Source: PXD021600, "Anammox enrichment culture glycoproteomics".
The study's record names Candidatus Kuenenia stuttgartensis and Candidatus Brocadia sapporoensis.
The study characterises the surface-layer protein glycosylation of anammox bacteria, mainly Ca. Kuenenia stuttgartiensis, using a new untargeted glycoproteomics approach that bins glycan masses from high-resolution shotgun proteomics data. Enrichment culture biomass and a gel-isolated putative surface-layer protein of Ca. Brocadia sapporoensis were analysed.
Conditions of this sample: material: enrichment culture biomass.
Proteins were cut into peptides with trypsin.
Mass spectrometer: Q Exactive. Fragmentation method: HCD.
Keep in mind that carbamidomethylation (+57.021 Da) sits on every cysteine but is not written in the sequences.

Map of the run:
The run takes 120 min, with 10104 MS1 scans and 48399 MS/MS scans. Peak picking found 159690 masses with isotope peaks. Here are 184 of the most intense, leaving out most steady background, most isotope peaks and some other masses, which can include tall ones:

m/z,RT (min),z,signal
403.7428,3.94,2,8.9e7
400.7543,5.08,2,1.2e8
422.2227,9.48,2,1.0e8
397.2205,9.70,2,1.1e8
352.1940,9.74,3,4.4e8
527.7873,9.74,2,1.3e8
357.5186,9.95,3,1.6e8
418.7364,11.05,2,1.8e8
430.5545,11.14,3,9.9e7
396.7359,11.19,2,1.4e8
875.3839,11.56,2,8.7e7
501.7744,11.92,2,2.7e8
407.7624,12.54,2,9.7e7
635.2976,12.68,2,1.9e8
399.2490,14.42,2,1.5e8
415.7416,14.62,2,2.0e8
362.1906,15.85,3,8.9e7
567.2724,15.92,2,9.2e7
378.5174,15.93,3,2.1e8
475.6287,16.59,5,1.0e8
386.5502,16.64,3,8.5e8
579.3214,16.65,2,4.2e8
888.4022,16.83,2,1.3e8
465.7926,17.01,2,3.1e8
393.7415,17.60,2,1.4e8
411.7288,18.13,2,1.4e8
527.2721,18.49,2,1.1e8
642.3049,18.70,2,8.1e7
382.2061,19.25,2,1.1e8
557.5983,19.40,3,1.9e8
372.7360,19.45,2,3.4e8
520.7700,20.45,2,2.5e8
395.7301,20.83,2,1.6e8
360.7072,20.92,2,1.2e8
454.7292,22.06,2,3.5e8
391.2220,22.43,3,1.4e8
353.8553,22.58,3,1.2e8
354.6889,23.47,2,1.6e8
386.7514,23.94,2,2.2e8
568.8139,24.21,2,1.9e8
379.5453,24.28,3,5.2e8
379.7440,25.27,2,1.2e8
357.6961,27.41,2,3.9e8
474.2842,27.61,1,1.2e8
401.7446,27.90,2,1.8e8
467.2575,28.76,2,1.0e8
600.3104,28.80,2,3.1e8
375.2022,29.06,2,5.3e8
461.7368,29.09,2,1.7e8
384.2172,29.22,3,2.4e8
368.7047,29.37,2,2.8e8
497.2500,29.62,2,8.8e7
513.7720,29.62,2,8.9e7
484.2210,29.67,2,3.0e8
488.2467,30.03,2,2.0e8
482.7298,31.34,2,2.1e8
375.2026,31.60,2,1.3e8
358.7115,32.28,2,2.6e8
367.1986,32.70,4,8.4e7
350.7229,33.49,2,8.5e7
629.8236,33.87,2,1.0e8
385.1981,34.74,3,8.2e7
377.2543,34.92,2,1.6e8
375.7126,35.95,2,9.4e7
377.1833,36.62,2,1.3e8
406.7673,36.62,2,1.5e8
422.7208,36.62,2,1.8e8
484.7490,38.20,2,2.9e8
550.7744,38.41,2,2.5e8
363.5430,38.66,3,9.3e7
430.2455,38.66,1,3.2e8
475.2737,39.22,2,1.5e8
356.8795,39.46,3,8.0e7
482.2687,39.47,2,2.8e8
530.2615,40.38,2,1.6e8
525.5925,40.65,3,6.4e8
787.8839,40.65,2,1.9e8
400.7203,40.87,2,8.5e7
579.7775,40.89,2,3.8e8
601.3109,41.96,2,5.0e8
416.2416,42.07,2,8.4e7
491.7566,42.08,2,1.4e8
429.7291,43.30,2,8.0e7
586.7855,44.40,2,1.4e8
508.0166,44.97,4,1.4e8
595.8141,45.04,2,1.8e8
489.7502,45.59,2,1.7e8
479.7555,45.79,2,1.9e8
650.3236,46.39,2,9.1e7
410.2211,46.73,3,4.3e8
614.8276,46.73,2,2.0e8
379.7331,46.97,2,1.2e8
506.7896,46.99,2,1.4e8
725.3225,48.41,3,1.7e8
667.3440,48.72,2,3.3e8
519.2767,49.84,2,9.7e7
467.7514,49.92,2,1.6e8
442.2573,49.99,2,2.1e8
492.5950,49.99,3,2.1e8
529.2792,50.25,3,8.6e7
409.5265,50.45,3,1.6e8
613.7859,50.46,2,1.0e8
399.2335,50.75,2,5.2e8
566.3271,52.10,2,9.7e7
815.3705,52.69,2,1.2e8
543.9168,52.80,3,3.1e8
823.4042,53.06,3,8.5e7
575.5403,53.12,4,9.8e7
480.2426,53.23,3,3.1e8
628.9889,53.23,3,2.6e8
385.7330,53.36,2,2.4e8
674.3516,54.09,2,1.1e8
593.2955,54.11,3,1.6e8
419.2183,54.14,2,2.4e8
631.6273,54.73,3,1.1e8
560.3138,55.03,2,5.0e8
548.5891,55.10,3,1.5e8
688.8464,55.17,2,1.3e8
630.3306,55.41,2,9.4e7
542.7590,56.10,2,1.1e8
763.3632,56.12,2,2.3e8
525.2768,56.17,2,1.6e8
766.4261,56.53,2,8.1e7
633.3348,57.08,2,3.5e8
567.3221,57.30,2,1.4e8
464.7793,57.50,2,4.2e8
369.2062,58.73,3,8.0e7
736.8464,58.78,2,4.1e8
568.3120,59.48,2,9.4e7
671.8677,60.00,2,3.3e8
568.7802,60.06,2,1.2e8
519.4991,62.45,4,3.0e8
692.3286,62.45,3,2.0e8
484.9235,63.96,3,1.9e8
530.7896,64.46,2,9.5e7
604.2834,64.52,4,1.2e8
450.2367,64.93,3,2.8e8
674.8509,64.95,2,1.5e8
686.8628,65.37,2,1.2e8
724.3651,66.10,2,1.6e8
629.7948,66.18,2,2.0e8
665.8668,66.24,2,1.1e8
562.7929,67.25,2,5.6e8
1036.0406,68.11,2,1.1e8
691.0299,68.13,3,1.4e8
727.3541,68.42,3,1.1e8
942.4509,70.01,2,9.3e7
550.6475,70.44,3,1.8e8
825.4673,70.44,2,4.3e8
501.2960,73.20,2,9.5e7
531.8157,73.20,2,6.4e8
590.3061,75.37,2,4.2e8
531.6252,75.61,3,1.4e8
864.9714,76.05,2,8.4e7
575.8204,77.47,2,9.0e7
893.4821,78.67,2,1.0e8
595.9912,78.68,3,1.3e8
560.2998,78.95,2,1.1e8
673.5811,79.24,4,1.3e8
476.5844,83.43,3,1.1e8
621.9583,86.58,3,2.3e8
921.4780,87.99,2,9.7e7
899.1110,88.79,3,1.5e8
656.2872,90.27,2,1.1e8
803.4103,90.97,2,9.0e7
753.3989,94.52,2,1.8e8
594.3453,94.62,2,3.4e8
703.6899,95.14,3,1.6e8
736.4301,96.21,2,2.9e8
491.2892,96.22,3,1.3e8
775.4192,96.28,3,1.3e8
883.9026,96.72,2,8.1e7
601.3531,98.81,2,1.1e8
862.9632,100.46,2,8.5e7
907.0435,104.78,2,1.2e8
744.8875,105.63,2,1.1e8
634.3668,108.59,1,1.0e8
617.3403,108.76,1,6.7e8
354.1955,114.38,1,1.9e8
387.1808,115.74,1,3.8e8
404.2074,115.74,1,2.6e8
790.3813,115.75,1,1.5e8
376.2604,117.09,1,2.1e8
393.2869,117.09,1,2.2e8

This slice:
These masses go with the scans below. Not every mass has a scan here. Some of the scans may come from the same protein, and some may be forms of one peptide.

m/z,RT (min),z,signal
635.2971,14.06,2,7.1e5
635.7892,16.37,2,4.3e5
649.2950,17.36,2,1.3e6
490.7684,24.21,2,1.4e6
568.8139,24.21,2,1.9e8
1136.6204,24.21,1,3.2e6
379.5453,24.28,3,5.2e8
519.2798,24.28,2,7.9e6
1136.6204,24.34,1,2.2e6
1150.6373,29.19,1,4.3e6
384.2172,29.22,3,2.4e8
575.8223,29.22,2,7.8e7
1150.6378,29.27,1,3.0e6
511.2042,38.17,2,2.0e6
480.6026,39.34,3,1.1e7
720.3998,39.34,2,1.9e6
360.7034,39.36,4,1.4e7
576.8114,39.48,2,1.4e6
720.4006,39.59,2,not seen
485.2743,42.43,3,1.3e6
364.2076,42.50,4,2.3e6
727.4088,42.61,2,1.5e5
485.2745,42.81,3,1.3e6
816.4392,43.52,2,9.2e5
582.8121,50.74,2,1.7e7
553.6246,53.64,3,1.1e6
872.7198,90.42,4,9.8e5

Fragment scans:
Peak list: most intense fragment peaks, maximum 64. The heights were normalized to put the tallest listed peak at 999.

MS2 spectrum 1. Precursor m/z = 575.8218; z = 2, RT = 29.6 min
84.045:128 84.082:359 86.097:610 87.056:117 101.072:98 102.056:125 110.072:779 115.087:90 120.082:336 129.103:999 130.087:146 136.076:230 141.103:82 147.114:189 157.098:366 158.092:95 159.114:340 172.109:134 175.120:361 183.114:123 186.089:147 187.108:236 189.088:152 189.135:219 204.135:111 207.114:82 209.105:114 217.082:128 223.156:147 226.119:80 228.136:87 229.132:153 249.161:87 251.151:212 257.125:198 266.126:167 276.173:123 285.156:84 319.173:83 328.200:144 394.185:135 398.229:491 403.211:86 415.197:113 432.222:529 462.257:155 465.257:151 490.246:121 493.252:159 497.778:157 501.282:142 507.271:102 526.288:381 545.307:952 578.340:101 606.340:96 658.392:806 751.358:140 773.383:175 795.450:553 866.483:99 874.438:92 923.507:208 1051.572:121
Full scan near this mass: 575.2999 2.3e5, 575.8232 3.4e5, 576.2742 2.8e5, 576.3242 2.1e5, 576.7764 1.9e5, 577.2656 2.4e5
Best hit: VGAGAHLLGGE(me)R (confidence 0.75) or VGAGAHLLGGER(me) (confidence 0.10)
Too few site-determining ions to place the modification firmly.
Protein: Hydrazine synthase subunit alpha (kuste2861, Q1Q0T2, Kuenenia stuttgartiensis)
Peak annotations under the best match: 86.097 immonium L/I | 110.072 immonium H | 129.103 a2 | 157.098 b2 | 158.092 y1-NH3 | 175.120 y1 | 186.089 int(GAG) | 209.105 int(AH) | 223.156 int(HL-CO) | 228.136 b3 | 251.151 int(HL) | 257.125 int(GAGA) | 266.126 int(GAH) | 285.156 b4 | 398.229 y7²⁺ | 415.197 y4-NH3 | 432.222 y4 | 462.257 y9²⁺ | 465.257 a6 | 493.252 b6 | 497.778 y10²⁺ | 526.288 y11²⁺ | 545.307 y5 | 578.340 a7 | 606.340 b7 | 658.392 y6 | 795.450 y7 | 866.483 y8 | 923.507 y9 | 1051.572 y11

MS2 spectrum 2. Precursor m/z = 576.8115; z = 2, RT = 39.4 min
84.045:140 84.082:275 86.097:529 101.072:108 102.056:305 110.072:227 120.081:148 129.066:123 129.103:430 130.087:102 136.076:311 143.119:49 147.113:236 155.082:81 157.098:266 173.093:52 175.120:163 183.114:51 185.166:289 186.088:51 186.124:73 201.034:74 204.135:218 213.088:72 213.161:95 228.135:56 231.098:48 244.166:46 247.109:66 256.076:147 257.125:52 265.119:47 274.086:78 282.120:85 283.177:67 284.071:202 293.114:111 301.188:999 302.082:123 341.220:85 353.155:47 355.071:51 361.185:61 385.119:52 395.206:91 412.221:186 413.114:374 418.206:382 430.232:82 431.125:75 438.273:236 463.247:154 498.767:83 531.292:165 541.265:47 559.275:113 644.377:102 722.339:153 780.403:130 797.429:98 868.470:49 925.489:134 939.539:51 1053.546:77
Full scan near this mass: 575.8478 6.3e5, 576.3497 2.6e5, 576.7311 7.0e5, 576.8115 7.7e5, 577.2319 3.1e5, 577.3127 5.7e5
Best hit: VGAGAH(ox)LLGGER (confidence 0.90)
Protein: Hydrazine synthase subunit alpha (kuste2861, Q1Q0T2, Kuenenia stuttgartiensis)
Peak annotations: 84.045 immonium E-H2O | 86.097 immonium L/I | 102.056 immonium E | 110.072 immonium H | 129.103 a2 | 157.098 b2 | 175.120 y1 | 186.088 int(GAG) | 228.135 b3 | 257.125 int(GAGA) | 282.120 int(GAH(ox)) | 341.220 int(LLGG) | 353.155 int(AGAH(ox)) | 361.185 y3 | 395.206 int(GAH(ox)L) | 418.206 y4 | 463.247 y9²⁺ | 498.767 y10²⁺ | 531.292 y5 | 644.377 y6 | 780.403 y7-NH3 | 797.429 y7 | 868.470 y8 | 925.489 y9 | 1053.546 y11

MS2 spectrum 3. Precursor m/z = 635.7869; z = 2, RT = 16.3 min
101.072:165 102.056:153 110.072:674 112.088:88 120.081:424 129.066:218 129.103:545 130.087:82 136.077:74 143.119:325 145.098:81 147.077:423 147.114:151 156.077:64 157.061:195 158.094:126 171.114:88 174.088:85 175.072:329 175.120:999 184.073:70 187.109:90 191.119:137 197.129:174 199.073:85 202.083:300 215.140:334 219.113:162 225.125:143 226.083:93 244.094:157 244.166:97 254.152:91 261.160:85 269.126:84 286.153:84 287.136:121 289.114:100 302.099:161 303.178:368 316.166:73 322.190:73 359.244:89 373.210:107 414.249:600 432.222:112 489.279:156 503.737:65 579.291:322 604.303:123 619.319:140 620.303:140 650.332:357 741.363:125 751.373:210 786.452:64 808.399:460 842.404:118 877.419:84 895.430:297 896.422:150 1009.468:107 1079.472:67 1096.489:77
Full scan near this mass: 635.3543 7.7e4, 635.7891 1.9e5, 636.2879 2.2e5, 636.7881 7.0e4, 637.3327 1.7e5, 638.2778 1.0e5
Best hit: SSSNSGTAFQ(deam)QR (confidence 0.95) or SSSNSGTAFQQ(deam)R (confidence 0.05)
Too few site-determining ions to place the modification firmly.
Protein: Hydrazine synthase subunit alpha (kuste2861, Q1Q0T2, Kuenenia stuttgartiensis)
Peak annotations under the best match: 101.072 immonium Q | 112.088 immonium R-NH3 | 120.081 immonium F | 147.077 a2 | 157.061 b2-H2O | 158.094 y1-NH3 | 174.088 int(SN-CO) | 175.072 b2 | 175.120 y1 | 184.073 int(SN-H2O) | 191.119 int(AF-CO) | 202.083 int(SN) | 219.113 int(AF) | 244.094 b3-H2O | 286.153 y2-NH3 | 289.114 int(SSN) | 303.178 y2 | 432.222 y3 | 579.291 y4 | 650.332 y5 | 751.373 y6 | 808.399 y7 | 877.419 y8-H2O | 895.430 y8 | 1009.468 y9 | 1079.472 y10-NH3

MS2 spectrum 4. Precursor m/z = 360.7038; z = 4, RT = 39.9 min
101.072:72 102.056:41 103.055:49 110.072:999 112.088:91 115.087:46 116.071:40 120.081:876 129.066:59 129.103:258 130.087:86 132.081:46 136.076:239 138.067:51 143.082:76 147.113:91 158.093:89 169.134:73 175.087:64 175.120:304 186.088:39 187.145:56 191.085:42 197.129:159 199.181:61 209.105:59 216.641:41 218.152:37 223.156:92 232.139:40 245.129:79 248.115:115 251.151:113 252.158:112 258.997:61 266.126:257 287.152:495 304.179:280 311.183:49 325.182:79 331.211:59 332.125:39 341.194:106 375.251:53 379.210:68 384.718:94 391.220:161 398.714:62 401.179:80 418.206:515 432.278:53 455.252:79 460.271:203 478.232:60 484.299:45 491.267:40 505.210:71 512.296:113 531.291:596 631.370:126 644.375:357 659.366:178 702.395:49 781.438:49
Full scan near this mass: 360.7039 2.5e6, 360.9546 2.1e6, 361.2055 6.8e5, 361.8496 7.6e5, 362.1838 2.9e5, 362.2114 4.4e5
Compared with scan 2, the neutral mass is about 287.18 Da heavier. The peaks in common include that scan's y1, y4, y5 and y6.
Best hit: FRVGAGAHLLGGER (confidence 0.99)
Protein: Hydrazine synthase subunit alpha (kuste2861, Q1Q0T2, Kuenenia stuttgartiensis)
Peak annotations: 101.072 int(GA-CO) | 102.056 immonium E | 110.072 immonium H | 112.088 immonium R-NH3 | 120.081 immonium F | 129.066 int(GA) | 158.093 y1-NH3 | 175.120 y1 | 186.088 int(GAG) | 209.105 int(AH) | 223.156 int(HL-CO) | 251.151 int(HL) | 266.126 int(GAH) | 287.152 b2-NH3 | 304.179 b2 | 375.251 a3 | 379.210 int(GAHL) | 391.220 y7²⁺ | 398.714 b8²⁺ | 401.179 y4-NH3 | 418.206 y4 | 455.252 b9²⁺ | 460.271 b4 | 531.291 y5 | 631.370 a7 | 644.375 y6 | 659.366 b7 | 781.438 y7

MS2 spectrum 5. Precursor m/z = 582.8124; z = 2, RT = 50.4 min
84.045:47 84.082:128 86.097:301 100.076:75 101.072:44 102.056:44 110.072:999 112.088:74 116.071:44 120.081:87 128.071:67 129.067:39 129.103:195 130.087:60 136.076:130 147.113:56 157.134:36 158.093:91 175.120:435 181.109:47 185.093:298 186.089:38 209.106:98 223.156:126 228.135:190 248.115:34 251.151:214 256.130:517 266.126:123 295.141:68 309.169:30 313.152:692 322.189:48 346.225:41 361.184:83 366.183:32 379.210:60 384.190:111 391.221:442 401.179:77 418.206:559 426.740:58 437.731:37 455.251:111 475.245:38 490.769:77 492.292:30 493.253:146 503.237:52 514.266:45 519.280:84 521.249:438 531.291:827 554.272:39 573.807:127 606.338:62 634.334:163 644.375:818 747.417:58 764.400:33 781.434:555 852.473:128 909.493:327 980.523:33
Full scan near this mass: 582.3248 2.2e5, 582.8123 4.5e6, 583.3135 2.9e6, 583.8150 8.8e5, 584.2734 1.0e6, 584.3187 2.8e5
Compared with scan 2, this peptide measures about 12.00 Da heavier. Recurring here: that scan's y1, y3, y4, y5 and y6.
Best hit: (fo)-VGAGAHLLGGER (confidence 0.90)
Protein: Hydrazine synthase subunit alpha (kuste2861, Q1Q0T2, Kuenenia stuttgartiensis)
Peak annotations: 84.045 immonium E-H2O | 86.097 immonium L/I | 100.076 a1 | 101.072 int(GA-CO) | 102.056 immonium E | 110.072 immonium H | 112.088 immonium R-NH3 | 128.071 b1 | 129.067 int(GA) | 158.093 y1-NH3 | 175.120 y1 | 181.109 int(AH-CO) | 185.093 b2 | 186.089 int(GAG) | 209.106 int(AH) | 223.156 int(HL-CO) | 228.135 a3 | 251.151 int(HL) | 256.130 b3 | 266.126 int(GAH) | 295.141 b4-H2O | 313.152 b4 | 322.189 int(AHL) | 361.184 y3 | 379.210 int(GAHL) | 384.190 b5 | 391.221 y7²⁺ | 401.179 y4-NH3 | 418.206 y4 | 426.740 y8²⁺ | 455.251 y9²⁺ | 490.769 y10²⁺ | 493.253 a6 | 503.237 b6-H2O | 514.266 y5-NH3 | 519.280 y11²⁺ | 521.249 b6 | 531.291 y5 | 573.807 precursor-H2O²⁺ | 606.338 a7 | 634.334 b7 | 644.375 y6 | 747.417 b8 | 781.434 y7 | 852.473 y8 | 909.493 y9 | 980.523 y10

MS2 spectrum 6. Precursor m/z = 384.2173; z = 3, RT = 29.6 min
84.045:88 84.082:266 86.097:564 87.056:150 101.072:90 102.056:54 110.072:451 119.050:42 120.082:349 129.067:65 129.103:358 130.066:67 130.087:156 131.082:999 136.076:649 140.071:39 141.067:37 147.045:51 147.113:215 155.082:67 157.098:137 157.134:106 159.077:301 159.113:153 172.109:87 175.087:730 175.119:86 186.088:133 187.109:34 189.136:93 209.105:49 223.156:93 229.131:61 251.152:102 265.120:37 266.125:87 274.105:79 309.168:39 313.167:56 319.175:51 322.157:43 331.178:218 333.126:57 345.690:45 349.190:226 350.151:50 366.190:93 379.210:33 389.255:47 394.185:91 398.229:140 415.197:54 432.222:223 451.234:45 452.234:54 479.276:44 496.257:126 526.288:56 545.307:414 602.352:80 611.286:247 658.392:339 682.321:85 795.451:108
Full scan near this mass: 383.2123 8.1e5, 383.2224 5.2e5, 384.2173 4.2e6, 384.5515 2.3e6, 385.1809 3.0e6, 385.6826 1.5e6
Best hit: VGAGAHLLGGER(me) (confidence 0.65) or VGAGAHLLGGE(me)R (confidence 0.20)
Too few site-determining ions to place the modification firmly.
Protein: Hydrazine synthase subunit alpha (kuste2861, Q1Q0T2, Kuenenia stuttgartiensis)
Peak annotations under the best match: 84.045 immonium E-H2O | 86.097 immonium L/I | 102.056 immonium E | 110.072 immonium H | 129.103 a2 | 157.098 b2 | 172.109 y1-NH3 | 186.088 int(GAG) | 189.136 y1 | 266.125 int(GAH) | 379.210 int(GAHL) | 398.229 y7²⁺ | 415.197 y4-NH3 | 432.222 y4 | 526.288 y11²⁺ | 545.307 y5 | 658.392 y6 | 795.451 y7

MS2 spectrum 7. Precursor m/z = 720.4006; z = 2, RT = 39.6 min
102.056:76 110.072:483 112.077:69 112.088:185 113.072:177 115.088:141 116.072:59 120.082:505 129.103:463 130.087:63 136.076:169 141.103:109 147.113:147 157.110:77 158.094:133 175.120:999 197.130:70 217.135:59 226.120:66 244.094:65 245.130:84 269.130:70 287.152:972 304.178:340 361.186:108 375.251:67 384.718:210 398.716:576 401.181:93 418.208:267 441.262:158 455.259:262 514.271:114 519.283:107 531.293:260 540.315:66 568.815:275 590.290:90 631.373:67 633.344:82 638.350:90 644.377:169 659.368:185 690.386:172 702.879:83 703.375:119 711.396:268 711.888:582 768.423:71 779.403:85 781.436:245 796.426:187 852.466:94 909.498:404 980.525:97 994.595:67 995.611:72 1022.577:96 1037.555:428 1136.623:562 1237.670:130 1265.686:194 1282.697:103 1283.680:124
Same neutral mass as scan 4, in a different charge state and at about the same time. Shared peaks include scan 4's b7, b8²⁺, b9²⁺, y1, y4, y5, y6 and y7.
Best hit: FRVGAGAHLLGGER (confidence 0.99)
Protein: Hydrazine synthase subunit alpha (kuste2861, Q1Q0T2, Kuenenia stuttgartiensis)
Peak annotations: 102.056 immonium E | 110.072 immonium H | 112.088 immonium R-NH3 | 120.082 immonium F | 157.110 y1-H2O | 158.094 y1-NH3 | 175.120 y1 | 244.094 int(GGE) | 287.152 b2-NH3 | 304.178 b2 | 361.186 y3 | 375.251 a3 | 398.716 b8²⁺ | 401.181 y4-NH3 | 418.208 y4 | 455.259 b9²⁺ | 514.271 b5-NH3 | 519.283 y11²⁺ | 531.293 y5 | 540.315 b11²⁺ | 568.815 b12²⁺ | 631.373 a7 | 633.344 b13²⁺ | 638.350 y13-NH3²⁺ | 644.377 y6 | 659.368 b7 | 711.396 precursor-H2O²⁺ | 711.888 precursor-NH3²⁺ | 779.403 b8-NH3 | 781.436 y7 | 796.426 b8 | 852.466 y8 | 909.498 b9 | 980.525 y10 | 1037.555 y11 | 1136.623 b12 | 1265.686 b13

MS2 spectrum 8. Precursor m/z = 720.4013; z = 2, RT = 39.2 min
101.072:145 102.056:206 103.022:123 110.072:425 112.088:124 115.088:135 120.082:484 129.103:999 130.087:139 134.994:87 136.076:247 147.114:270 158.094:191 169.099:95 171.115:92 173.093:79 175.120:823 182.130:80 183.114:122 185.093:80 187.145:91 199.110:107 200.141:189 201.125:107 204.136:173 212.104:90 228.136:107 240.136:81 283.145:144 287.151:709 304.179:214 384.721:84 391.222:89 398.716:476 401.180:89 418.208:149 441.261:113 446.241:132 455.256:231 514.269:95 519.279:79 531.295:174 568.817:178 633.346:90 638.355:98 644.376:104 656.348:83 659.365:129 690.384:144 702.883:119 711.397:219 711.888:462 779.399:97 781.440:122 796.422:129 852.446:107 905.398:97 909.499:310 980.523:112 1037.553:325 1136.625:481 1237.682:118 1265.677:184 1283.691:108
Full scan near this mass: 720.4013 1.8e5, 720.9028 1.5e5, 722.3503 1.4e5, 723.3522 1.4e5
The same precursor as scan 7 and at about the same time. Shared peaks include that scan's b13²⁺, y1, y4, y6, y7, y10, y11 and y11²⁺.
Best hit: FRVGAGAHLLGGER (confidence 0.99)
Protein: Hydrazine synthase subunit alpha (kuste2861, Q1Q0T2, Kuenenia stuttgartiensis)
Peak annotations: 102.056 immonium E | 110.072 immonium H | 112.088 immonium R-NH3 | 120.082 immonium F | 158.094 y1-NH3 | 171.115 int(LG) | 175.120 y1 | 228.136 int(VGA) | 287.151 b2-NH3 | 304.179 b2 | 391.222 y7²⁺ | 398.716 b8²⁺ | 401.180 y4-NH3 | 418.208 y4 | 446.241 y9-H2O²⁺ | 455.256 b9²⁺ | 514.269 b5-NH3 | 519.279 y11²⁺ | 531.295 b5 | 568.817 b12²⁺ | 633.346 b13²⁺ | 638.355 y13-NH3²⁺ | 644.376 y6 | 659.365 b7 | 711.397 precursor-H2O²⁺ | 711.888 precursor-NH3²⁺ | 779.399 b8-NH3 | 781.440 y7 | 796.422 b8 | 909.499 b9 | 980.523 y10 | 1037.553 y11 | 1136.625 b12 | 1237.682 a13 | 1265.677 b13

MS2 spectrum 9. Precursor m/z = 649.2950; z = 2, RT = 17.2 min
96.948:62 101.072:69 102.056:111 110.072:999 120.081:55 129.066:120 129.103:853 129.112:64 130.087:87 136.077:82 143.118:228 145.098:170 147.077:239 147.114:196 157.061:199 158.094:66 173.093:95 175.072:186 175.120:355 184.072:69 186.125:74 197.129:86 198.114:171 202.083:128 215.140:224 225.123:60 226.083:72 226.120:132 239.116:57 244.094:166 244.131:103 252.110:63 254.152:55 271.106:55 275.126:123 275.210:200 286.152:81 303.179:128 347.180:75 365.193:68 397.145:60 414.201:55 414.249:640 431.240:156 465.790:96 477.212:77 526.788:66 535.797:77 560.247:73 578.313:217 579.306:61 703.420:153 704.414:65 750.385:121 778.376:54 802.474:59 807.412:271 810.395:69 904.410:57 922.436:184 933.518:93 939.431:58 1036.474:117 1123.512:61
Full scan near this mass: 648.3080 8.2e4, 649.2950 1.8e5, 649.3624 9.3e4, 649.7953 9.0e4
Compared with scan 3, the neutral mass is about 27.02 Da heavier. Shared peaks include that scan's b2, y1 and y2. Moved by the same mass: that scan's y8 to 922.436, y9 to 1036.474.
Best hit: SSSNS(fo)GTAFQQR (confidence 0.90)
Protein: Hydrazine synthase subunit alpha (kuste2861, Q1Q0T2, Kuenenia stuttgartiensis)
Peak annotations: 101.072 immonium Q | 120.081 immonium F | 147.077 a2 | 157.061 b2-H2O | 158.094 y1-NH3 | 175.072 b2 | 175.120 y1 | 244.094 b3-H2O | 286.152 y2-NH3 | 303.179 y2 | 431.240 y3 | 578.313 y4 | 750.385 y6 | 807.412 y7 | 904.410 y8-H2O | 922.436 y8 | 1036.474 y9 | 1123.512 y10

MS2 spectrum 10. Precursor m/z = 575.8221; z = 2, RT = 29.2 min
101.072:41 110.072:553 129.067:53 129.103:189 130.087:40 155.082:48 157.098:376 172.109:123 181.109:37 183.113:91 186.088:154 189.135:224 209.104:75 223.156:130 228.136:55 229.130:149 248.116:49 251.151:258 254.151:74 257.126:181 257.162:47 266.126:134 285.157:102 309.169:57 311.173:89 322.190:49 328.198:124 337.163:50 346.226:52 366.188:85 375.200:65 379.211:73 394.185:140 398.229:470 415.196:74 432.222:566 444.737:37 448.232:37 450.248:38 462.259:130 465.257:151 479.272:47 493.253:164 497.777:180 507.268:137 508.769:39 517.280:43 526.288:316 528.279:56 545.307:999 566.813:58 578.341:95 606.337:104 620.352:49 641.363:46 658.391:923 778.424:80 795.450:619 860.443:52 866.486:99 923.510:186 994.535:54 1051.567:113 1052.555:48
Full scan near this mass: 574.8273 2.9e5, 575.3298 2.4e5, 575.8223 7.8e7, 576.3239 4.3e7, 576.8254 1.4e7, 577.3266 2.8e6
Compared with scan 2, this peptide measures about 1.98 Da lighter. Recurring here: scan 2's b2 and b3. Moved by the same mass, divided by the ion's charge: that scan's y7 to 795.450, y8 to 866.486, y9 to 923.510, y9²⁺ to 462.259, y10²⁺ to 497.777.
Best hit: VGAGAHLLGGER(me) (confidence 0.90)
Protein: Hydrazine synthase subunit alpha (kuste2861, Q1Q0T2, Kuenenia stuttgartiensis)
Peak annotations: 101.072 int(GA-CO) | 110.072 immonium H | 129.067 int(GA) | 129.103 a2 | 157.098 b2 | 172.109 y1-NH3 | 181.109 int(AH-CO) | 186.088 int(GAG) | 189.135 y1 | 209.104 int(AH) | 223.156 int(HL-CO) | 228.136 b3 | 251.151 int(HL) | 257.126 int(GAGA) | 257.162 a4 | 266.126 int(GAH) | 285.157 b4 | 322.190 int(AHL) | 337.163 int(AGAH) | 375.200 y3 | 379.211 int(GAHL) | 398.229 y7²⁺ | 415.196 y4-NH3 | 432.222 y4 | 462.259 y9²⁺ | 465.257 a6 | 493.253 b6 | 497.777 y10²⁺ | 517.280 y11-H2O²⁺ | 526.288 y11²⁺ | 528.279 y5-NH3 | 545.307 y5 | 566.813 precursor-H2O²⁺ | 578.341 a7 | 606.337 b7 | 641.363 y6-NH3 | 658.391 y6 | 778.424 y7-NH3 | 795.450 y7 | 866.486 y8 | 923.510 y9 | 1051.567 y11

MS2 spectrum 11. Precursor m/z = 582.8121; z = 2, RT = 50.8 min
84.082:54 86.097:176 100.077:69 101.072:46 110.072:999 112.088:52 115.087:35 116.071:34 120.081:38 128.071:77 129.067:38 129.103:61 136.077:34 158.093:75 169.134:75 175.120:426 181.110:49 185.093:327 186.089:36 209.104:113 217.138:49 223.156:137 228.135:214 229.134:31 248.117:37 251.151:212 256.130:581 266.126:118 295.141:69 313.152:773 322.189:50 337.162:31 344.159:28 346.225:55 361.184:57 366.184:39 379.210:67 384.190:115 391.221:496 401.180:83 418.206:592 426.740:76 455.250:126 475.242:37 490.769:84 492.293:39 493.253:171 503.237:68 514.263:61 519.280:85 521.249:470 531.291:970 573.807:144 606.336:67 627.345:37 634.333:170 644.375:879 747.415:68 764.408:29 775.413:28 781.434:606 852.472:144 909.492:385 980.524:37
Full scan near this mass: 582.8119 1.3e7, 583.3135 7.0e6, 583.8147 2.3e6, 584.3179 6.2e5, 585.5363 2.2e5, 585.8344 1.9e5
The same precursor as scan 5 and at about the same time. The peaks in common include scan 5's y7²⁺, y8, y8²⁺, y9, y9²⁺, y10, y10²⁺ and y11²⁺.
Best hit: (fo)-VGAGAHLLGGER (confidence 0.90)
Protein: Hydrazine synthase subunit alpha (kuste2861, Q1Q0T2, Kuenenia stuttgartiensis)
Peak annotations: 86.097 immonium L/I | 100.077 a1 | 101.072 int(GA-CO) | 110.072 immonium H | 112.088 immonium R-NH3 | 128.071 b1 | 129.067 int(GA) | 158.093 y1-NH3 | 175.120 y1 | 181.110 int(AH-CO) | 185.093 b2 | 186.089 int(GAG) | 209.104 int(AH) | 223.156 int(HL-CO) | 228.135 a3 | 251.151 int(HL) | 256.130 b3 | 266.126 int(GAH) | 295.141 b4-H2O | 313.152 b4 | 322.189 int(AHL) | 337.162 int(AGAH) | 344.159 y3-NH3 | 361.184 y3 | 379.210 int(GAHL) | 384.190 b5 | 391.221 y7²⁺ | 401.180 y4-NH3 | 418.206 y4 | 426.740 y8²⁺ | 455.250 y9²⁺ | 490.769 y10²⁺ | 493.253 a6 | 503.237 b6-H2O | 514.263 y5-NH3 | 519.280 y11²⁺ | 521.249 b6 | 531.291 y5 | 573.807 precursor-H2O²⁺ | 606.336 a7 | 627.345 y6-NH3 | 634.333 b7 | 644.375 y6 | 747.415 b8 | 764.408 y7-NH3 | 781.434 y7 | 852.472 y8 | 909.492 y9 | 980.524 y10

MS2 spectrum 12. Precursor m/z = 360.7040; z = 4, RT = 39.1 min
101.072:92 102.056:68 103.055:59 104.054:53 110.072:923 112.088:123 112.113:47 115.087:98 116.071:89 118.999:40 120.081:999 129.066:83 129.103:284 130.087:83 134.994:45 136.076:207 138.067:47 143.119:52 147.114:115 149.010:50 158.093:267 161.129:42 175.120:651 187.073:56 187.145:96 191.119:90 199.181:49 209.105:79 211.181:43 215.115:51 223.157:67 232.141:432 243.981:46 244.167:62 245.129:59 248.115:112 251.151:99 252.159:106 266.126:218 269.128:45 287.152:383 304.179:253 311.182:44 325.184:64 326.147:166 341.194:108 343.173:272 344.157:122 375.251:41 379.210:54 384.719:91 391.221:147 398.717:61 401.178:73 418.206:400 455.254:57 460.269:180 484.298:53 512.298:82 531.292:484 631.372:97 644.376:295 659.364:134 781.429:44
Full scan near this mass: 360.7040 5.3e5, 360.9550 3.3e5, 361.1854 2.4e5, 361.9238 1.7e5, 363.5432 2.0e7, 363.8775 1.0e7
The same neutral mass as scan 7, in a different charge state. The peaks in common include that scan's b7, b8²⁺, b9²⁺, y1, y4, y5, y6 and y7.
Best hit: FRVGAGAHLLGGER (confidence 0.98)
Protein: Hydrazine synthase subunit alpha (kuste2861, Q1Q0T2, Kuenenia stuttgartiensis)
Peak annotations: 101.072 int(GA-CO) | 102.056 immonium E | 110.072 immonium H | 112.088 immonium R-NH3 | 120.081 immonium F | 129.066 int(GA) | 158.093 y1-NH3 | 175.120 y1 | 187.073 int(GE) | 209.105 int(AH) | 223.157 int(HL-CO) | 251.151 int(HL) | 266.126 int(GAH) | 287.152 b2-NH3 | 304.179 b2 | 343.173 y3-H2O | 344.157 y3-NH3 | 375.251 a3 | 379.210 int(GAHL) | 391.221 y7²⁺ | 398.717 b8²⁺ | 401.178 y4-NH3 | 418.206 y4 | 455.254 b9²⁺ | 460.269 b4 | 531.292 y5 | 631.372 a7 | 644.376 y6 | 659.364 b7 | 781.429 y7

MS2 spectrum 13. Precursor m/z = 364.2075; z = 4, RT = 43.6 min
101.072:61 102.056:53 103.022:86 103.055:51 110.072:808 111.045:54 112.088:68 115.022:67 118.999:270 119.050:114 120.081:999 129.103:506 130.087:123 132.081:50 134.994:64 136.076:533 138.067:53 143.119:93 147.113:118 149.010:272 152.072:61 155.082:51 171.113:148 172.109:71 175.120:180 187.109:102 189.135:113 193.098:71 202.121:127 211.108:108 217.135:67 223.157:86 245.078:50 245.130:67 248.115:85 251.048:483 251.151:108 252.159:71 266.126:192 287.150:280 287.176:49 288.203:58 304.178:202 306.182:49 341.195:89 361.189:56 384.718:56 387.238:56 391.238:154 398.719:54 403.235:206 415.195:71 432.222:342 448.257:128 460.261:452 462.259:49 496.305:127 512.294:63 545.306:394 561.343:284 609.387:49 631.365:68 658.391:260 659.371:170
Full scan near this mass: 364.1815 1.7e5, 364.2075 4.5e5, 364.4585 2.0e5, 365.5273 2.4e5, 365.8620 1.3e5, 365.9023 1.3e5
Relative to scan 8, the neutral mass is about 14.01 Da heavier. Recurring here: that scan's b2, b7, b8²⁺ and y1. Moved by the same mass: scan 8's y4 to 432.222, y6 to 658.391.
Best hit: FRVGAGAHLLGGE(me)R (confidence 0.65) or FRVGAGAHLLGGER(me) (confidence 0.20)
Too few site-determining ions to place the modification firmly.
Protein: Hydrazine synthase subunit alpha (kuste2861, Q1Q0T2, Kuenenia stuttgartiensis)
Peak annotations under the best match: 110.072 immonium H | 112.088 immonium R-NH3 | 120.081 immonium F | 143.119 int(LG-CO) | 171.113 int(LG) | 175.120 y1 | 223.157 int(HL-CO) | 251.151 int(HL) | 266.126 int(GAH) | 287.150 b2-NH3 | 304.178 b2 | 398.719 b8²⁺ | 415.195 y4-NH3 | 432.222 y4 | 462.259 y9²⁺ | 545.306 y5 | 658.391 y6 | 659.371 b7

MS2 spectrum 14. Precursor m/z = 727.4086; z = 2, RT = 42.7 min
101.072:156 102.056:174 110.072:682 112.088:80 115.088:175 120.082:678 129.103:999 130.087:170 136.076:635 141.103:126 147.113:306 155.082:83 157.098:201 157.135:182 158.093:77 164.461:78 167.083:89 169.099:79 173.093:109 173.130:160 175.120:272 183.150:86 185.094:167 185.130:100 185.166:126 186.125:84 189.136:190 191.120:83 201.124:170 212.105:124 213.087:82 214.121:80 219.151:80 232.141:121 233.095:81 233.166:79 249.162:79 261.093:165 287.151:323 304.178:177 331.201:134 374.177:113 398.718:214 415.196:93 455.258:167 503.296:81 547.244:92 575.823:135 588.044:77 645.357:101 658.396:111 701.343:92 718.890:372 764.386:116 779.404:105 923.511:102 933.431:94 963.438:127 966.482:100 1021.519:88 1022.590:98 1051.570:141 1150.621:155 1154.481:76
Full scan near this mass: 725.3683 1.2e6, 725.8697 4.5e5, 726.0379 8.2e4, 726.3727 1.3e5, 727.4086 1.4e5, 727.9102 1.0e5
Against scan 8, the neutral mass is about 14.01 Da heavier. Shared peaks include that scan's b2, b8²⁺, b9²⁺ and y1. Shifted by that mass: scan 8's y6 to 658.396, y11 to 1051.570.
Best hit: FRVGAGAHLLGGE(me)R (confidence 0.80)
Protein: Hydrazine synthase subunit alpha (kuste2861, Q1Q0T2, Kuenenia stuttgartiensis), if the peptide is right
Peak annotations: 110.072 immonium H | 112.088 immonium R-NH3 | 120.082 immonium F | 158.093 y1-NH3 | 175.120 y1 | 287.151 b2-NH3 | 304.178 b2 | 398.718 b8²⁺ | 415.196 y4-NH3 | 455.258 b9²⁺ | 503.296 b10-NH3²⁺ | 575.823 y12²⁺ | 645.357 y13-NH3²⁺ | 658.396 y6 | 718.890 precursor-NH3²⁺ | 779.404 b8-NH3 | 923.511 y9 | 1022.590 b10 | 1051.570 y11 | 1150.621 y12

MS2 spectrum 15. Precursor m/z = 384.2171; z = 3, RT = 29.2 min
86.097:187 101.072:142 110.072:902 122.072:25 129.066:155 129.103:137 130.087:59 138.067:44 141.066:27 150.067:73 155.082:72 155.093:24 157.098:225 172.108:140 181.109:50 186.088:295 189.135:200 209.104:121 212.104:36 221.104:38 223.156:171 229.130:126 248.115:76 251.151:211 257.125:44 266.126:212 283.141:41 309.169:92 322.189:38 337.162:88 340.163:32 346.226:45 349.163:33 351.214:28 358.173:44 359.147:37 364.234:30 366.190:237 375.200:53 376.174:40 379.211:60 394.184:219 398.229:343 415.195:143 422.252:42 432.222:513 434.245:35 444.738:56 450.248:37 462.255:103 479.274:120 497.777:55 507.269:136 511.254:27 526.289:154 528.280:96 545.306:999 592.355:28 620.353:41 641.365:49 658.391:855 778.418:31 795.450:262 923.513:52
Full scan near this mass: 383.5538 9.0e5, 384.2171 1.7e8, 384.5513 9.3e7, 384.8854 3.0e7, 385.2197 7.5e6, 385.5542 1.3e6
The same neutral mass as scan 10, in a different charge state and at about the same time. The peaks in common include that scan's y5, y6, y7, y7²⁺, y9, y9²⁺, y10²⁺ and y11²⁺.
Best hit: VGAGAHLLGGER(me) (confidence 0.90)
Protein: Hydrazine synthase subunit alpha (kuste2861, Q1Q0T2, Kuenenia stuttgartiensis)
Peak annotations: 86.097 immonium L/I | 101.072 int(GA-CO) | 110.072 immonium H | 129.066 int(GA) | 129.103 a2 | 157.098 b2 | 172.108 y1-NH3 | 181.109 int(AH-CO) | 186.088 int(GAG) | 189.135 y1 | 209.104 int(AH) | 223.156 int(HL-CO) | 251.151 int(HL) | 257.125 int(GAGA) | 266.126 int(GAH) | 322.189 int(AHL) | 337.162 int(AGAH) | 358.173 y3-NH3 | 364.234 int(HLL) | 375.200 y3 | 379.211 int(GAHL) | 398.229 y7²⁺ | 415.195 y4-NH3 | 432.222 y4 | 462.255 y9²⁺ | 497.777 y10²⁺ | 526.289 y11²⁺ | 528.280 y5-NH3 | 545.306 y5 | 641.365 y6-NH3 | 658.391 y6 | 778.418 y7-NH3 | 795.450 y7 | 923.513 y9

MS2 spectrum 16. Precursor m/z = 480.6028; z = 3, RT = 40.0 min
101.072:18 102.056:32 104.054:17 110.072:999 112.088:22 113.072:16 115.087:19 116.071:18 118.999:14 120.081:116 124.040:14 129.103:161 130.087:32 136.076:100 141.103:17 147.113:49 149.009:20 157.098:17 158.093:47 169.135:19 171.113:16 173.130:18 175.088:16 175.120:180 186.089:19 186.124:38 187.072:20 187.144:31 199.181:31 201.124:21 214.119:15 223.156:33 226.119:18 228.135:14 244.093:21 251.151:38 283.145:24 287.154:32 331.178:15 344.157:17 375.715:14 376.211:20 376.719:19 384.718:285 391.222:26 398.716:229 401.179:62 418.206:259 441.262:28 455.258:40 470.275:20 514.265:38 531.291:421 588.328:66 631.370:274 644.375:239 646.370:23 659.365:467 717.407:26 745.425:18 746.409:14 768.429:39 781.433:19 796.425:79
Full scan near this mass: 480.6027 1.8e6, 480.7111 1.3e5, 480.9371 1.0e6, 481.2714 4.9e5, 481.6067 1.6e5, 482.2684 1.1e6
Same neutral mass as scan 7, in a different charge state and at about the same time. Recurring here: that scan's b8, b8²⁺, b9²⁺, y1, y4, y5, y6 and y7.
Best hit: FRVGAGAHLLGGER (confidence 0.90)
Protein: Hydrazine synthase subunit alpha (kuste2861, Q1Q0T2, Kuenenia stuttgartiensis)
Peak annotations: 102.056 immonium E | 110.072 immonium H | 112.088 immonium R-NH3 | 120.081 immonium F | 129.103 int(VG-CO) | 157.098 int(VG) | 158.093 y1-NH3 | 171.113 int(LG) | 175.120 y1 | 186.089 int(GAG) | 187.072 int(GE) | 223.156 int(HL-CO) | 228.135 int(VGA) | 244.093 int(GGE) | 251.151 int(HL) | 287.154 b2-NH3 | 344.157 y3-NH3 | 391.222 y7²⁺ | 398.716 b8²⁺ | 401.179 y4-NH3 | 418.206 y4 | 455.258 b9²⁺ | 514.265 y5-NH3 | 531.291 y5 | 588.328 b6 | 631.370 a7 | 644.375 y6 | 659.365 b7 | 768.429 a8 | 781.433 y7 | 796.425 b8

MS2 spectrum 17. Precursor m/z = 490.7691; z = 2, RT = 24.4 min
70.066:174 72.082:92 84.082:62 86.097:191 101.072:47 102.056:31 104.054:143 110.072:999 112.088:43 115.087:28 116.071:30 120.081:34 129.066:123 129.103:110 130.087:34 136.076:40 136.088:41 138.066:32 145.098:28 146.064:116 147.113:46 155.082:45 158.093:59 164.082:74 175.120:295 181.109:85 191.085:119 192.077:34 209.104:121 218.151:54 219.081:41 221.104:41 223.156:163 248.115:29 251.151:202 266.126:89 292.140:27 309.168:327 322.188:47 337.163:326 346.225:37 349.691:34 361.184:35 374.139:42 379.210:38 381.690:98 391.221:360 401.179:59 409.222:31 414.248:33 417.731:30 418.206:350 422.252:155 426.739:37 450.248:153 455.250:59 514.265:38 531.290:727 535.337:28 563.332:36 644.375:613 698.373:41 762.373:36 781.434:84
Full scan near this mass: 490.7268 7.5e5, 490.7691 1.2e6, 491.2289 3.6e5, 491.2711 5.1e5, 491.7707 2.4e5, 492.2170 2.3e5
Against scan 4, this peptide measures about 459.26 Da lighter. Shared peaks include that scan's y1, y4, y5, y6, y7 and y7²⁺.
Best hit: AGAHLLGGER (confidence 0.99)
Protein: Hydrazine synthase subunit alpha (kuste2861, Q1Q0T2, Kuenenia stuttgartiensis)
Peak annotations: 86.097 immonium L/I | 101.072 a2 | 102.056 immonium E | 110.072 immonium H | 112.088 immonium R-NH3 | 129.066 b2 | 158.093 y1-NH3 | 175.120 y1 | 181.109 int(AH-CO) | 209.104 int(AH) | 223.156 int(HL-CO) | 251.151 int(HL) | 266.126 int(GAH) | 309.168 a4 | 322.188 int(AHL) | 337.163 b4 | 361.184 y3 | 379.210 int(GAHL) | 391.221 y7²⁺ | 401.179 y4-NH3 | 417.731 y8-H2O²⁺ | 418.206 y4 | 422.252 a5 | 426.739 y8²⁺ | 450.248 b5 | 455.250 y9²⁺ | 514.265 y5-NH3 | 531.290 y5 | 535.337 a6 | 563.332 b6 | 644.375 y6 | 781.434 y7

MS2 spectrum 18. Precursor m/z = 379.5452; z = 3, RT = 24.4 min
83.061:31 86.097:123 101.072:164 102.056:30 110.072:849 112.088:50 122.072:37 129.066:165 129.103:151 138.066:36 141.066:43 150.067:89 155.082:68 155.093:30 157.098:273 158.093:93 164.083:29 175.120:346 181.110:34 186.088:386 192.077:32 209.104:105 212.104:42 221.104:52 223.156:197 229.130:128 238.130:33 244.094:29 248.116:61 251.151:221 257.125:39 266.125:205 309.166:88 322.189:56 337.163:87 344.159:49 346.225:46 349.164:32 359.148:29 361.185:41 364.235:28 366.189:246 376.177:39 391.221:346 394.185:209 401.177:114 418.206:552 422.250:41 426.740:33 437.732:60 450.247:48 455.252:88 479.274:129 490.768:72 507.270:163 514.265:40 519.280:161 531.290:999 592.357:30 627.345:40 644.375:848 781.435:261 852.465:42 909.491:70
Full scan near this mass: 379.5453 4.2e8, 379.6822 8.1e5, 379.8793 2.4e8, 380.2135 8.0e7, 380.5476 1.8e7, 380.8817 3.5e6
Relative to scan 15, this peptide measures about 14.02 Da lighter. The peaks in common include that scan's b2. Moved by the same mass: that scan's y1 to 175.120, y3 to 361.185, y4 to 418.206, y5 to 531.290, y6 to 644.375.
Best hit: VGAGAHLLGGER (confidence 0.99)
Protein: Hydrazine synthase subunit alpha (kuste2861, Q1Q0T2, Kuenenia stuttgartiensis)
Peak annotations: 86.097 immonium L/I | 101.072 int(GA-CO) | 102.056 immonium E | 110.072 immonium H | 112.088 immonium R-NH3 | 129.066 int(GA) | 129.103 a2 | 157.098 b2 | 158.093 y1-NH3 | 175.120 y1 | 181.110 int(AH-CO) | 186.088 int(GAG) | 209.104 int(AH) | 223.156 int(HL-CO) | 244.094 int(GGE) | 251.151 int(HL) | 257.125 int(GAGA) | 266.125 int(GAH) | 322.189 int(AHL) | 337.163 int(AGAH) | 344.159 y3-NH3 | 361.185 y3 | 364.235 int(HLL) | 391.221 y7²⁺ | 401.177 y4-NH3 | 418.206 y4 | 426.740 y8²⁺ | 455.252 y9²⁺ | 490.768 y10²⁺ | 514.265 y5-NH3 | 519.280 y11²⁺ | 531.290 y5 | 627.345 y6-NH3 | 644.375 y6 | 781.435 y7 | 852.465 y8 | 909.491 y9

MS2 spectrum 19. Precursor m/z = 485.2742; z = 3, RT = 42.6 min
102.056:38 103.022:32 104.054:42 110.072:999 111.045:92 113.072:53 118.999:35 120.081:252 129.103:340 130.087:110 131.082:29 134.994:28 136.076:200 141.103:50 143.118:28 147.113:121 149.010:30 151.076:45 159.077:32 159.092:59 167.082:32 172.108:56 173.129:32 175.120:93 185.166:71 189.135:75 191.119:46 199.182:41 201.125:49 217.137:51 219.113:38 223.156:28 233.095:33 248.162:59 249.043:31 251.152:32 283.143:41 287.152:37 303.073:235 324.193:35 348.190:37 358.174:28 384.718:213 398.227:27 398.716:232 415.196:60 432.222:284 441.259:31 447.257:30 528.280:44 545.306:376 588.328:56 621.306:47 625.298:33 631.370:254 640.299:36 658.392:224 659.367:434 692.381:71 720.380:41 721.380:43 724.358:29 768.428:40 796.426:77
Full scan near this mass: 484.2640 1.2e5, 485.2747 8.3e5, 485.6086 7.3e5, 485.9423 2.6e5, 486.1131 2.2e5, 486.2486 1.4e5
Best hit: FRVGAGAHLLGGE(me)R (confidence 0.20) or FRVGAGAHLLGGER(me) (confidence 0.20)
Too few site-determining ions to place the modification firmly.
Protein: Hydrazine synthase subunit alpha (kuste2861, Q1Q0T2, Kuenenia stuttgartiensis), if the peptide is right
Peak annotations under the best match: 110.072 immonium H | 120.081 immonium F | 175.120 y1 | 223.156 int(HL-CO) | 251.152 int(HL) | 287.152 b2-NH3 | 358.174 y3-NH3 | 398.227 y7²⁺ | 398.716 b8²⁺ | 415.196 y4-NH3 | 432.222 y4 | 528.280 y5-NH3 | 545.306 y5 | 588.328 b6 | 631.370 a7 | 658.392 y6 | 659.367 b7 | 768.428 a8 | 796.426 b8

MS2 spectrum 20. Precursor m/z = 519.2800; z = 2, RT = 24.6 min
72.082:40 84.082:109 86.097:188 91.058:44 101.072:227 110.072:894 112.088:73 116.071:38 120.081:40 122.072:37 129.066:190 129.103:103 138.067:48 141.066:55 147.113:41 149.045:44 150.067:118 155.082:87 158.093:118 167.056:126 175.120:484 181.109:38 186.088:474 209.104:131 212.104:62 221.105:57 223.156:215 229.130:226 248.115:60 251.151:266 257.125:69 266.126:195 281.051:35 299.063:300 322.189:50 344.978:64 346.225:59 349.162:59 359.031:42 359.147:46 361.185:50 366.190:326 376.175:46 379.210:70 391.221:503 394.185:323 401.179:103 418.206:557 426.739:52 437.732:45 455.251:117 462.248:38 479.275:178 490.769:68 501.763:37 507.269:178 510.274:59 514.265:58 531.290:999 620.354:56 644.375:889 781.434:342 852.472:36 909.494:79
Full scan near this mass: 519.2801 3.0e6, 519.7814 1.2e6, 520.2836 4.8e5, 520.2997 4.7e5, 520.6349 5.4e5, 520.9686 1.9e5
Against scan 17, this peptide measures about 57.02 Da heavier. Shared peaks include scan 17's y3, y4, y5, y6, y7, y7²⁺, y8²⁺ and y9²⁺. Moved by the same mass: that scan's b2 to 186.088 (b3 here), b4 to 394.185 (b5 here), b5 to 507.269 (b6 here), b6 to 620.354 (b7 here).
Best hit: GAGAHLLGGER (confidence 0.99)
Protein: Hydrazine synthase subunit alpha (kuste2861, Q1Q0T2, Kuenenia stuttgartiensis)
Peak annotations: 86.097 immonium L/I | 101.072 a2 | 110.072 immonium H | 112.088 immonium R-NH3 | 129.066 b2 | 158.093 a3 | 175.120 y1 | 181.109 int(AH-CO) | 186.088 b3 | 209.104 int(AH) | 223.156 int(HL-CO) | 229.130 a4 | 251.151 int(HL) | 257.125 b4 | 266.126 int(GAH) | 322.189 int(AHL) | 361.185 y3 | 366.190 a5 | 376.175 b5-H2O | 379.210 int(GAHL) | 391.221 y7²⁺ | 394.185 b5 | 401.179 y4-NH3 | 418.206 y4 | 426.739 y8²⁺ | 455.251 y9²⁺ | 479.275 a6 | 490.769 y10²⁺ | 507.269 b6 | 510.274 precursor-H2O²⁺ | 514.265 y5-NH3 | 531.290 y5 | 620.354 b7 | 644.375 y6 | 781.434 y7 | 852.472 y8 | 909.494 y9

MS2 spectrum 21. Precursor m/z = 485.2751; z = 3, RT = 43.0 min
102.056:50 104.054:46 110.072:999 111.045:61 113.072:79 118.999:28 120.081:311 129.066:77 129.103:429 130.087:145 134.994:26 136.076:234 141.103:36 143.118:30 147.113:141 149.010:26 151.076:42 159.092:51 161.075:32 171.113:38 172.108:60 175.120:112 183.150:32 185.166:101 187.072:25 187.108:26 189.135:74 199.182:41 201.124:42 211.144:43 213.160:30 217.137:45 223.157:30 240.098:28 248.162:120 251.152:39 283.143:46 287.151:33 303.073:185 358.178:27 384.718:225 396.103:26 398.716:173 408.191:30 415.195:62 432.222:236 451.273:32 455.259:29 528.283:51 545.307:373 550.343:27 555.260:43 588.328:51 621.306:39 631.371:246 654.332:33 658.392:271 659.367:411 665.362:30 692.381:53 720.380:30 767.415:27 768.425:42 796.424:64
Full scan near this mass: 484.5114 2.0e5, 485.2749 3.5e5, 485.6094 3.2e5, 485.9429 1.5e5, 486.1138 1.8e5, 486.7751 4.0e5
Best hit: FRVGAGAHLLGGER(me) (confidence 0.20) or FRVGAGAHLLGGE(me)R (confidence 0.20)
Too few site-determining ions to place the modification firmly.
Protein: Hydrazine synthase subunit alpha (kuste2861, Q1Q0T2, Kuenenia stuttgartiensis), if the peptide is right
Peak annotations under the best match: 102.056 immonium E | 110.072 immonium H | 120.081 immonium F | 129.066 int(GA) | 143.118 int(LG-CO) | 171.113 int(LG) | 172.108 y1-NH3 | 187.072 int(GE) | 189.135 y1 | 223.157 int(HL-CO) | 251.152 int(HL) | 287.151 b2-NH3 | 398.716 b8²⁺ | 415.195 y4-NH3 | 432.222 y4 | 455.259 b9²⁺ | 528.283 y5-NH3 | 545.307 y5 | 588.328 b6 | 631.371 a7 | 658.392 y6 | 659.367 b7 | 768.425 a8 | 796.424 b8

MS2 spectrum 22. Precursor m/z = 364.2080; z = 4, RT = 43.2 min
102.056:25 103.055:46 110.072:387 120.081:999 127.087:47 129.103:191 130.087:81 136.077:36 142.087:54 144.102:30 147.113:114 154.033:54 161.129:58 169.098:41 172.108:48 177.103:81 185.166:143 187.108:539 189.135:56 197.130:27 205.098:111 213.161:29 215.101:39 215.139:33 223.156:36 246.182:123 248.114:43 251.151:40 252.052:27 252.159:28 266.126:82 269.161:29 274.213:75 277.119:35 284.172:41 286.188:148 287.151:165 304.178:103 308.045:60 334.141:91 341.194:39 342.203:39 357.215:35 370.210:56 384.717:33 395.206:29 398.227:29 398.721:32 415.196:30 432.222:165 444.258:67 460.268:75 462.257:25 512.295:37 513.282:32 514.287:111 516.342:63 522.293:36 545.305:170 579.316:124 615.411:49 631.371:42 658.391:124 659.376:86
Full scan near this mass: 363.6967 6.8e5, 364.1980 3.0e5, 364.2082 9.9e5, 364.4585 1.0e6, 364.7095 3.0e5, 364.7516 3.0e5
Against scan 8, the neutral mass is about 14.01 Da heavier. Shared peaks include scan 8's b2. Shifted by that mass, divided by the ion's charge: scan 8's y1 to 189.135, y4 to 432.222, y6 to 658.391, y7²⁺ to 398.227.
Best hit: FRVGAGAHLLGGER(me) (confidence 0.85) or FRVGAGAHLLGGE(me)R (confidence 0.05)
Too few site-determining ions to place the modification firmly.
Protein: Hydrazine synthase subunit alpha (kuste2861, Q1Q0T2, Kuenenia stuttgartiensis)
Peak annotations under the best match: 102.056 immonium E | 110.072 immonium H | 120.081 immonium F | 172.108 y1-NH3 | 189.135 y1 | 223.156 int(HL-CO) | 251.151 int(HL) | 266.126 int(GAH) | 287.151 b2-NH3 | 304.178 b2 | 398.227 y7²⁺ | 415.196 y4-NH3 | 432.222 y4 | 460.268 b4 | 462.257 y9²⁺ | 545.305 y5 | 658.391 y6

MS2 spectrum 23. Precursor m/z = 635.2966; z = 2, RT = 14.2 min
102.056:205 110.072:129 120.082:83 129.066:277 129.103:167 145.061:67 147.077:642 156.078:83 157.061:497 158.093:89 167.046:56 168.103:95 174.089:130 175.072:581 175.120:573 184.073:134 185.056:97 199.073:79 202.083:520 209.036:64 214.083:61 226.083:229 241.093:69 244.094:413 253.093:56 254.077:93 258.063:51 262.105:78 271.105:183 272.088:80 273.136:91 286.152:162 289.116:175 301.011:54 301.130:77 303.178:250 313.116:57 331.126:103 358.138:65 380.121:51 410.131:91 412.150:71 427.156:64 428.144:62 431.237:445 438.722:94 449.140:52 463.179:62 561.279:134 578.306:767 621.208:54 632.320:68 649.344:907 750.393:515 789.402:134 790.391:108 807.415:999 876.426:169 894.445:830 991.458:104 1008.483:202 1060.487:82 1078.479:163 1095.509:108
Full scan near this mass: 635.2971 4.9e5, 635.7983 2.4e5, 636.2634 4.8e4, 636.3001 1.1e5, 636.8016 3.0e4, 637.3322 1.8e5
Relative to scan 3, the neutral mass is about 0.98 Da lighter. Shared peaks include that scan's b2, y1 and y2. Moved by the same mass: scan 3's y3 to 431.237, y4 to 578.306, y5 to 649.344, y6 to 750.393, y7 to 807.415.
Best hit: SSSNSGTAFQQR (confidence 0.99)
Protein: Hydrazine synthase subunit alpha (kuste2861, Q1Q0T2, Kuenenia stuttgartiensis)
Peak annotations: 120.082 immonium F | 145.061 int(SG) | 147.077 a2 | 157.061 b2-H2O | 158.093 y1-NH3 | 174.089 int(SN-CO) | 175.072 b2 | 175.120 y1 | 184.073 int(SN-H2O) | 202.083 int(SN) | 244.094 b3-H2O | 262.105 b3 | 271.105 int(SSN-H2O) | 286.152 y2-NH3 | 289.116 int(SSN) | 303.178 y2 | 358.138 b4-H2O | 431.237 y3 | 438.722 y8-H2O²⁺ | 463.179 b5 | 561.279 y4-NH3 | 578.306 y4 | 632.320 y5-NH3 | 649.344 y5 | 750.393 y6 | 789.402 y7-H2O | 790.391 y7-NH3 | 807.415 y7 | 894.445 y8 | 991.458 y9-NH3 | 1008.483 y9

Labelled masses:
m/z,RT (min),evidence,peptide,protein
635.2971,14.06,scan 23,SSSNSGTAFQQR,kuste2861
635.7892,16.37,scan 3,SSSNSGTAFQ(deam)QR (site uncertain),kuste2861
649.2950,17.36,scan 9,SSSNS(fo)GTAFQQR,kuste2861
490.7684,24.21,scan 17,AGAHLLGGER,kuste2861
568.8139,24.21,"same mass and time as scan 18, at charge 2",VGAGAHLLGGER,kuste2861
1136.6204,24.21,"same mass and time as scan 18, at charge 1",VGAGAHLLGGER,kuste2861
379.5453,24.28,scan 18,VGAGAHLLGGER,kuste2861
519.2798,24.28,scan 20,GAGAHLLGGER,kuste2861
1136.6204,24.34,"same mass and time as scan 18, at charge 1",VGAGAHLLGGER,kuste2861
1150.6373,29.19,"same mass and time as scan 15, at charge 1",VGAGAHLLGGER(me),kuste2861
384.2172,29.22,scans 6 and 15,VGAGAHLLGGER(me),kuste2861
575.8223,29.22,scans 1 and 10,VGAGAHLLGGER(me),kuste2861
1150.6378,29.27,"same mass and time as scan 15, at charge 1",VGAGAHLLGGER(me),kuste2861
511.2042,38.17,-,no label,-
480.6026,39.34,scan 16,FRVGAGAHLLGGER,kuste2861
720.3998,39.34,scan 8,FRVGAGAHLLGGER,kuste2861
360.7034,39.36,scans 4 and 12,FRVGAGAHLLGGER,kuste2861
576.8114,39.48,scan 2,VGAGAH(ox)LLGGER,kuste2861
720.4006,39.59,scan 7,FRVGAGAHLLGGER,kuste2861
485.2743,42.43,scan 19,FRVGAGAHLLGGE(me)R (only a guess),"kuste2861, if the peptide is right"
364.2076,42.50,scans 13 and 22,FRVGAGAHLLGGER(me) (site uncertain),kuste2861
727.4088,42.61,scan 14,FRVGAGAHLLGGE(me)R (uncertain),"kuste2861, if the peptide is right"
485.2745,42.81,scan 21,FRVGAGAHLLGGER(me) (only a guess),"kuste2861, if the peptide is right"
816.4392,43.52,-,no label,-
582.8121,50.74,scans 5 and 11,(fo)-VGAGAHLLGGER,kuste2861
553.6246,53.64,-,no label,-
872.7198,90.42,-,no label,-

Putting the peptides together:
- Scans 1, 2, 3, 4, 5, 6, 7, 8, 9, 10, 11, 12, 13, 15, 16, 17, 18, 20, 22 and 23: 5 peptides of Hydrazine synthase subunit alpha (kuste2861, Q1Q0T2, Kuenenia stuttgartiensis). These scans cover residues 505-530 of its 809 residues. Scans 14, 19 and 21 may belong here too.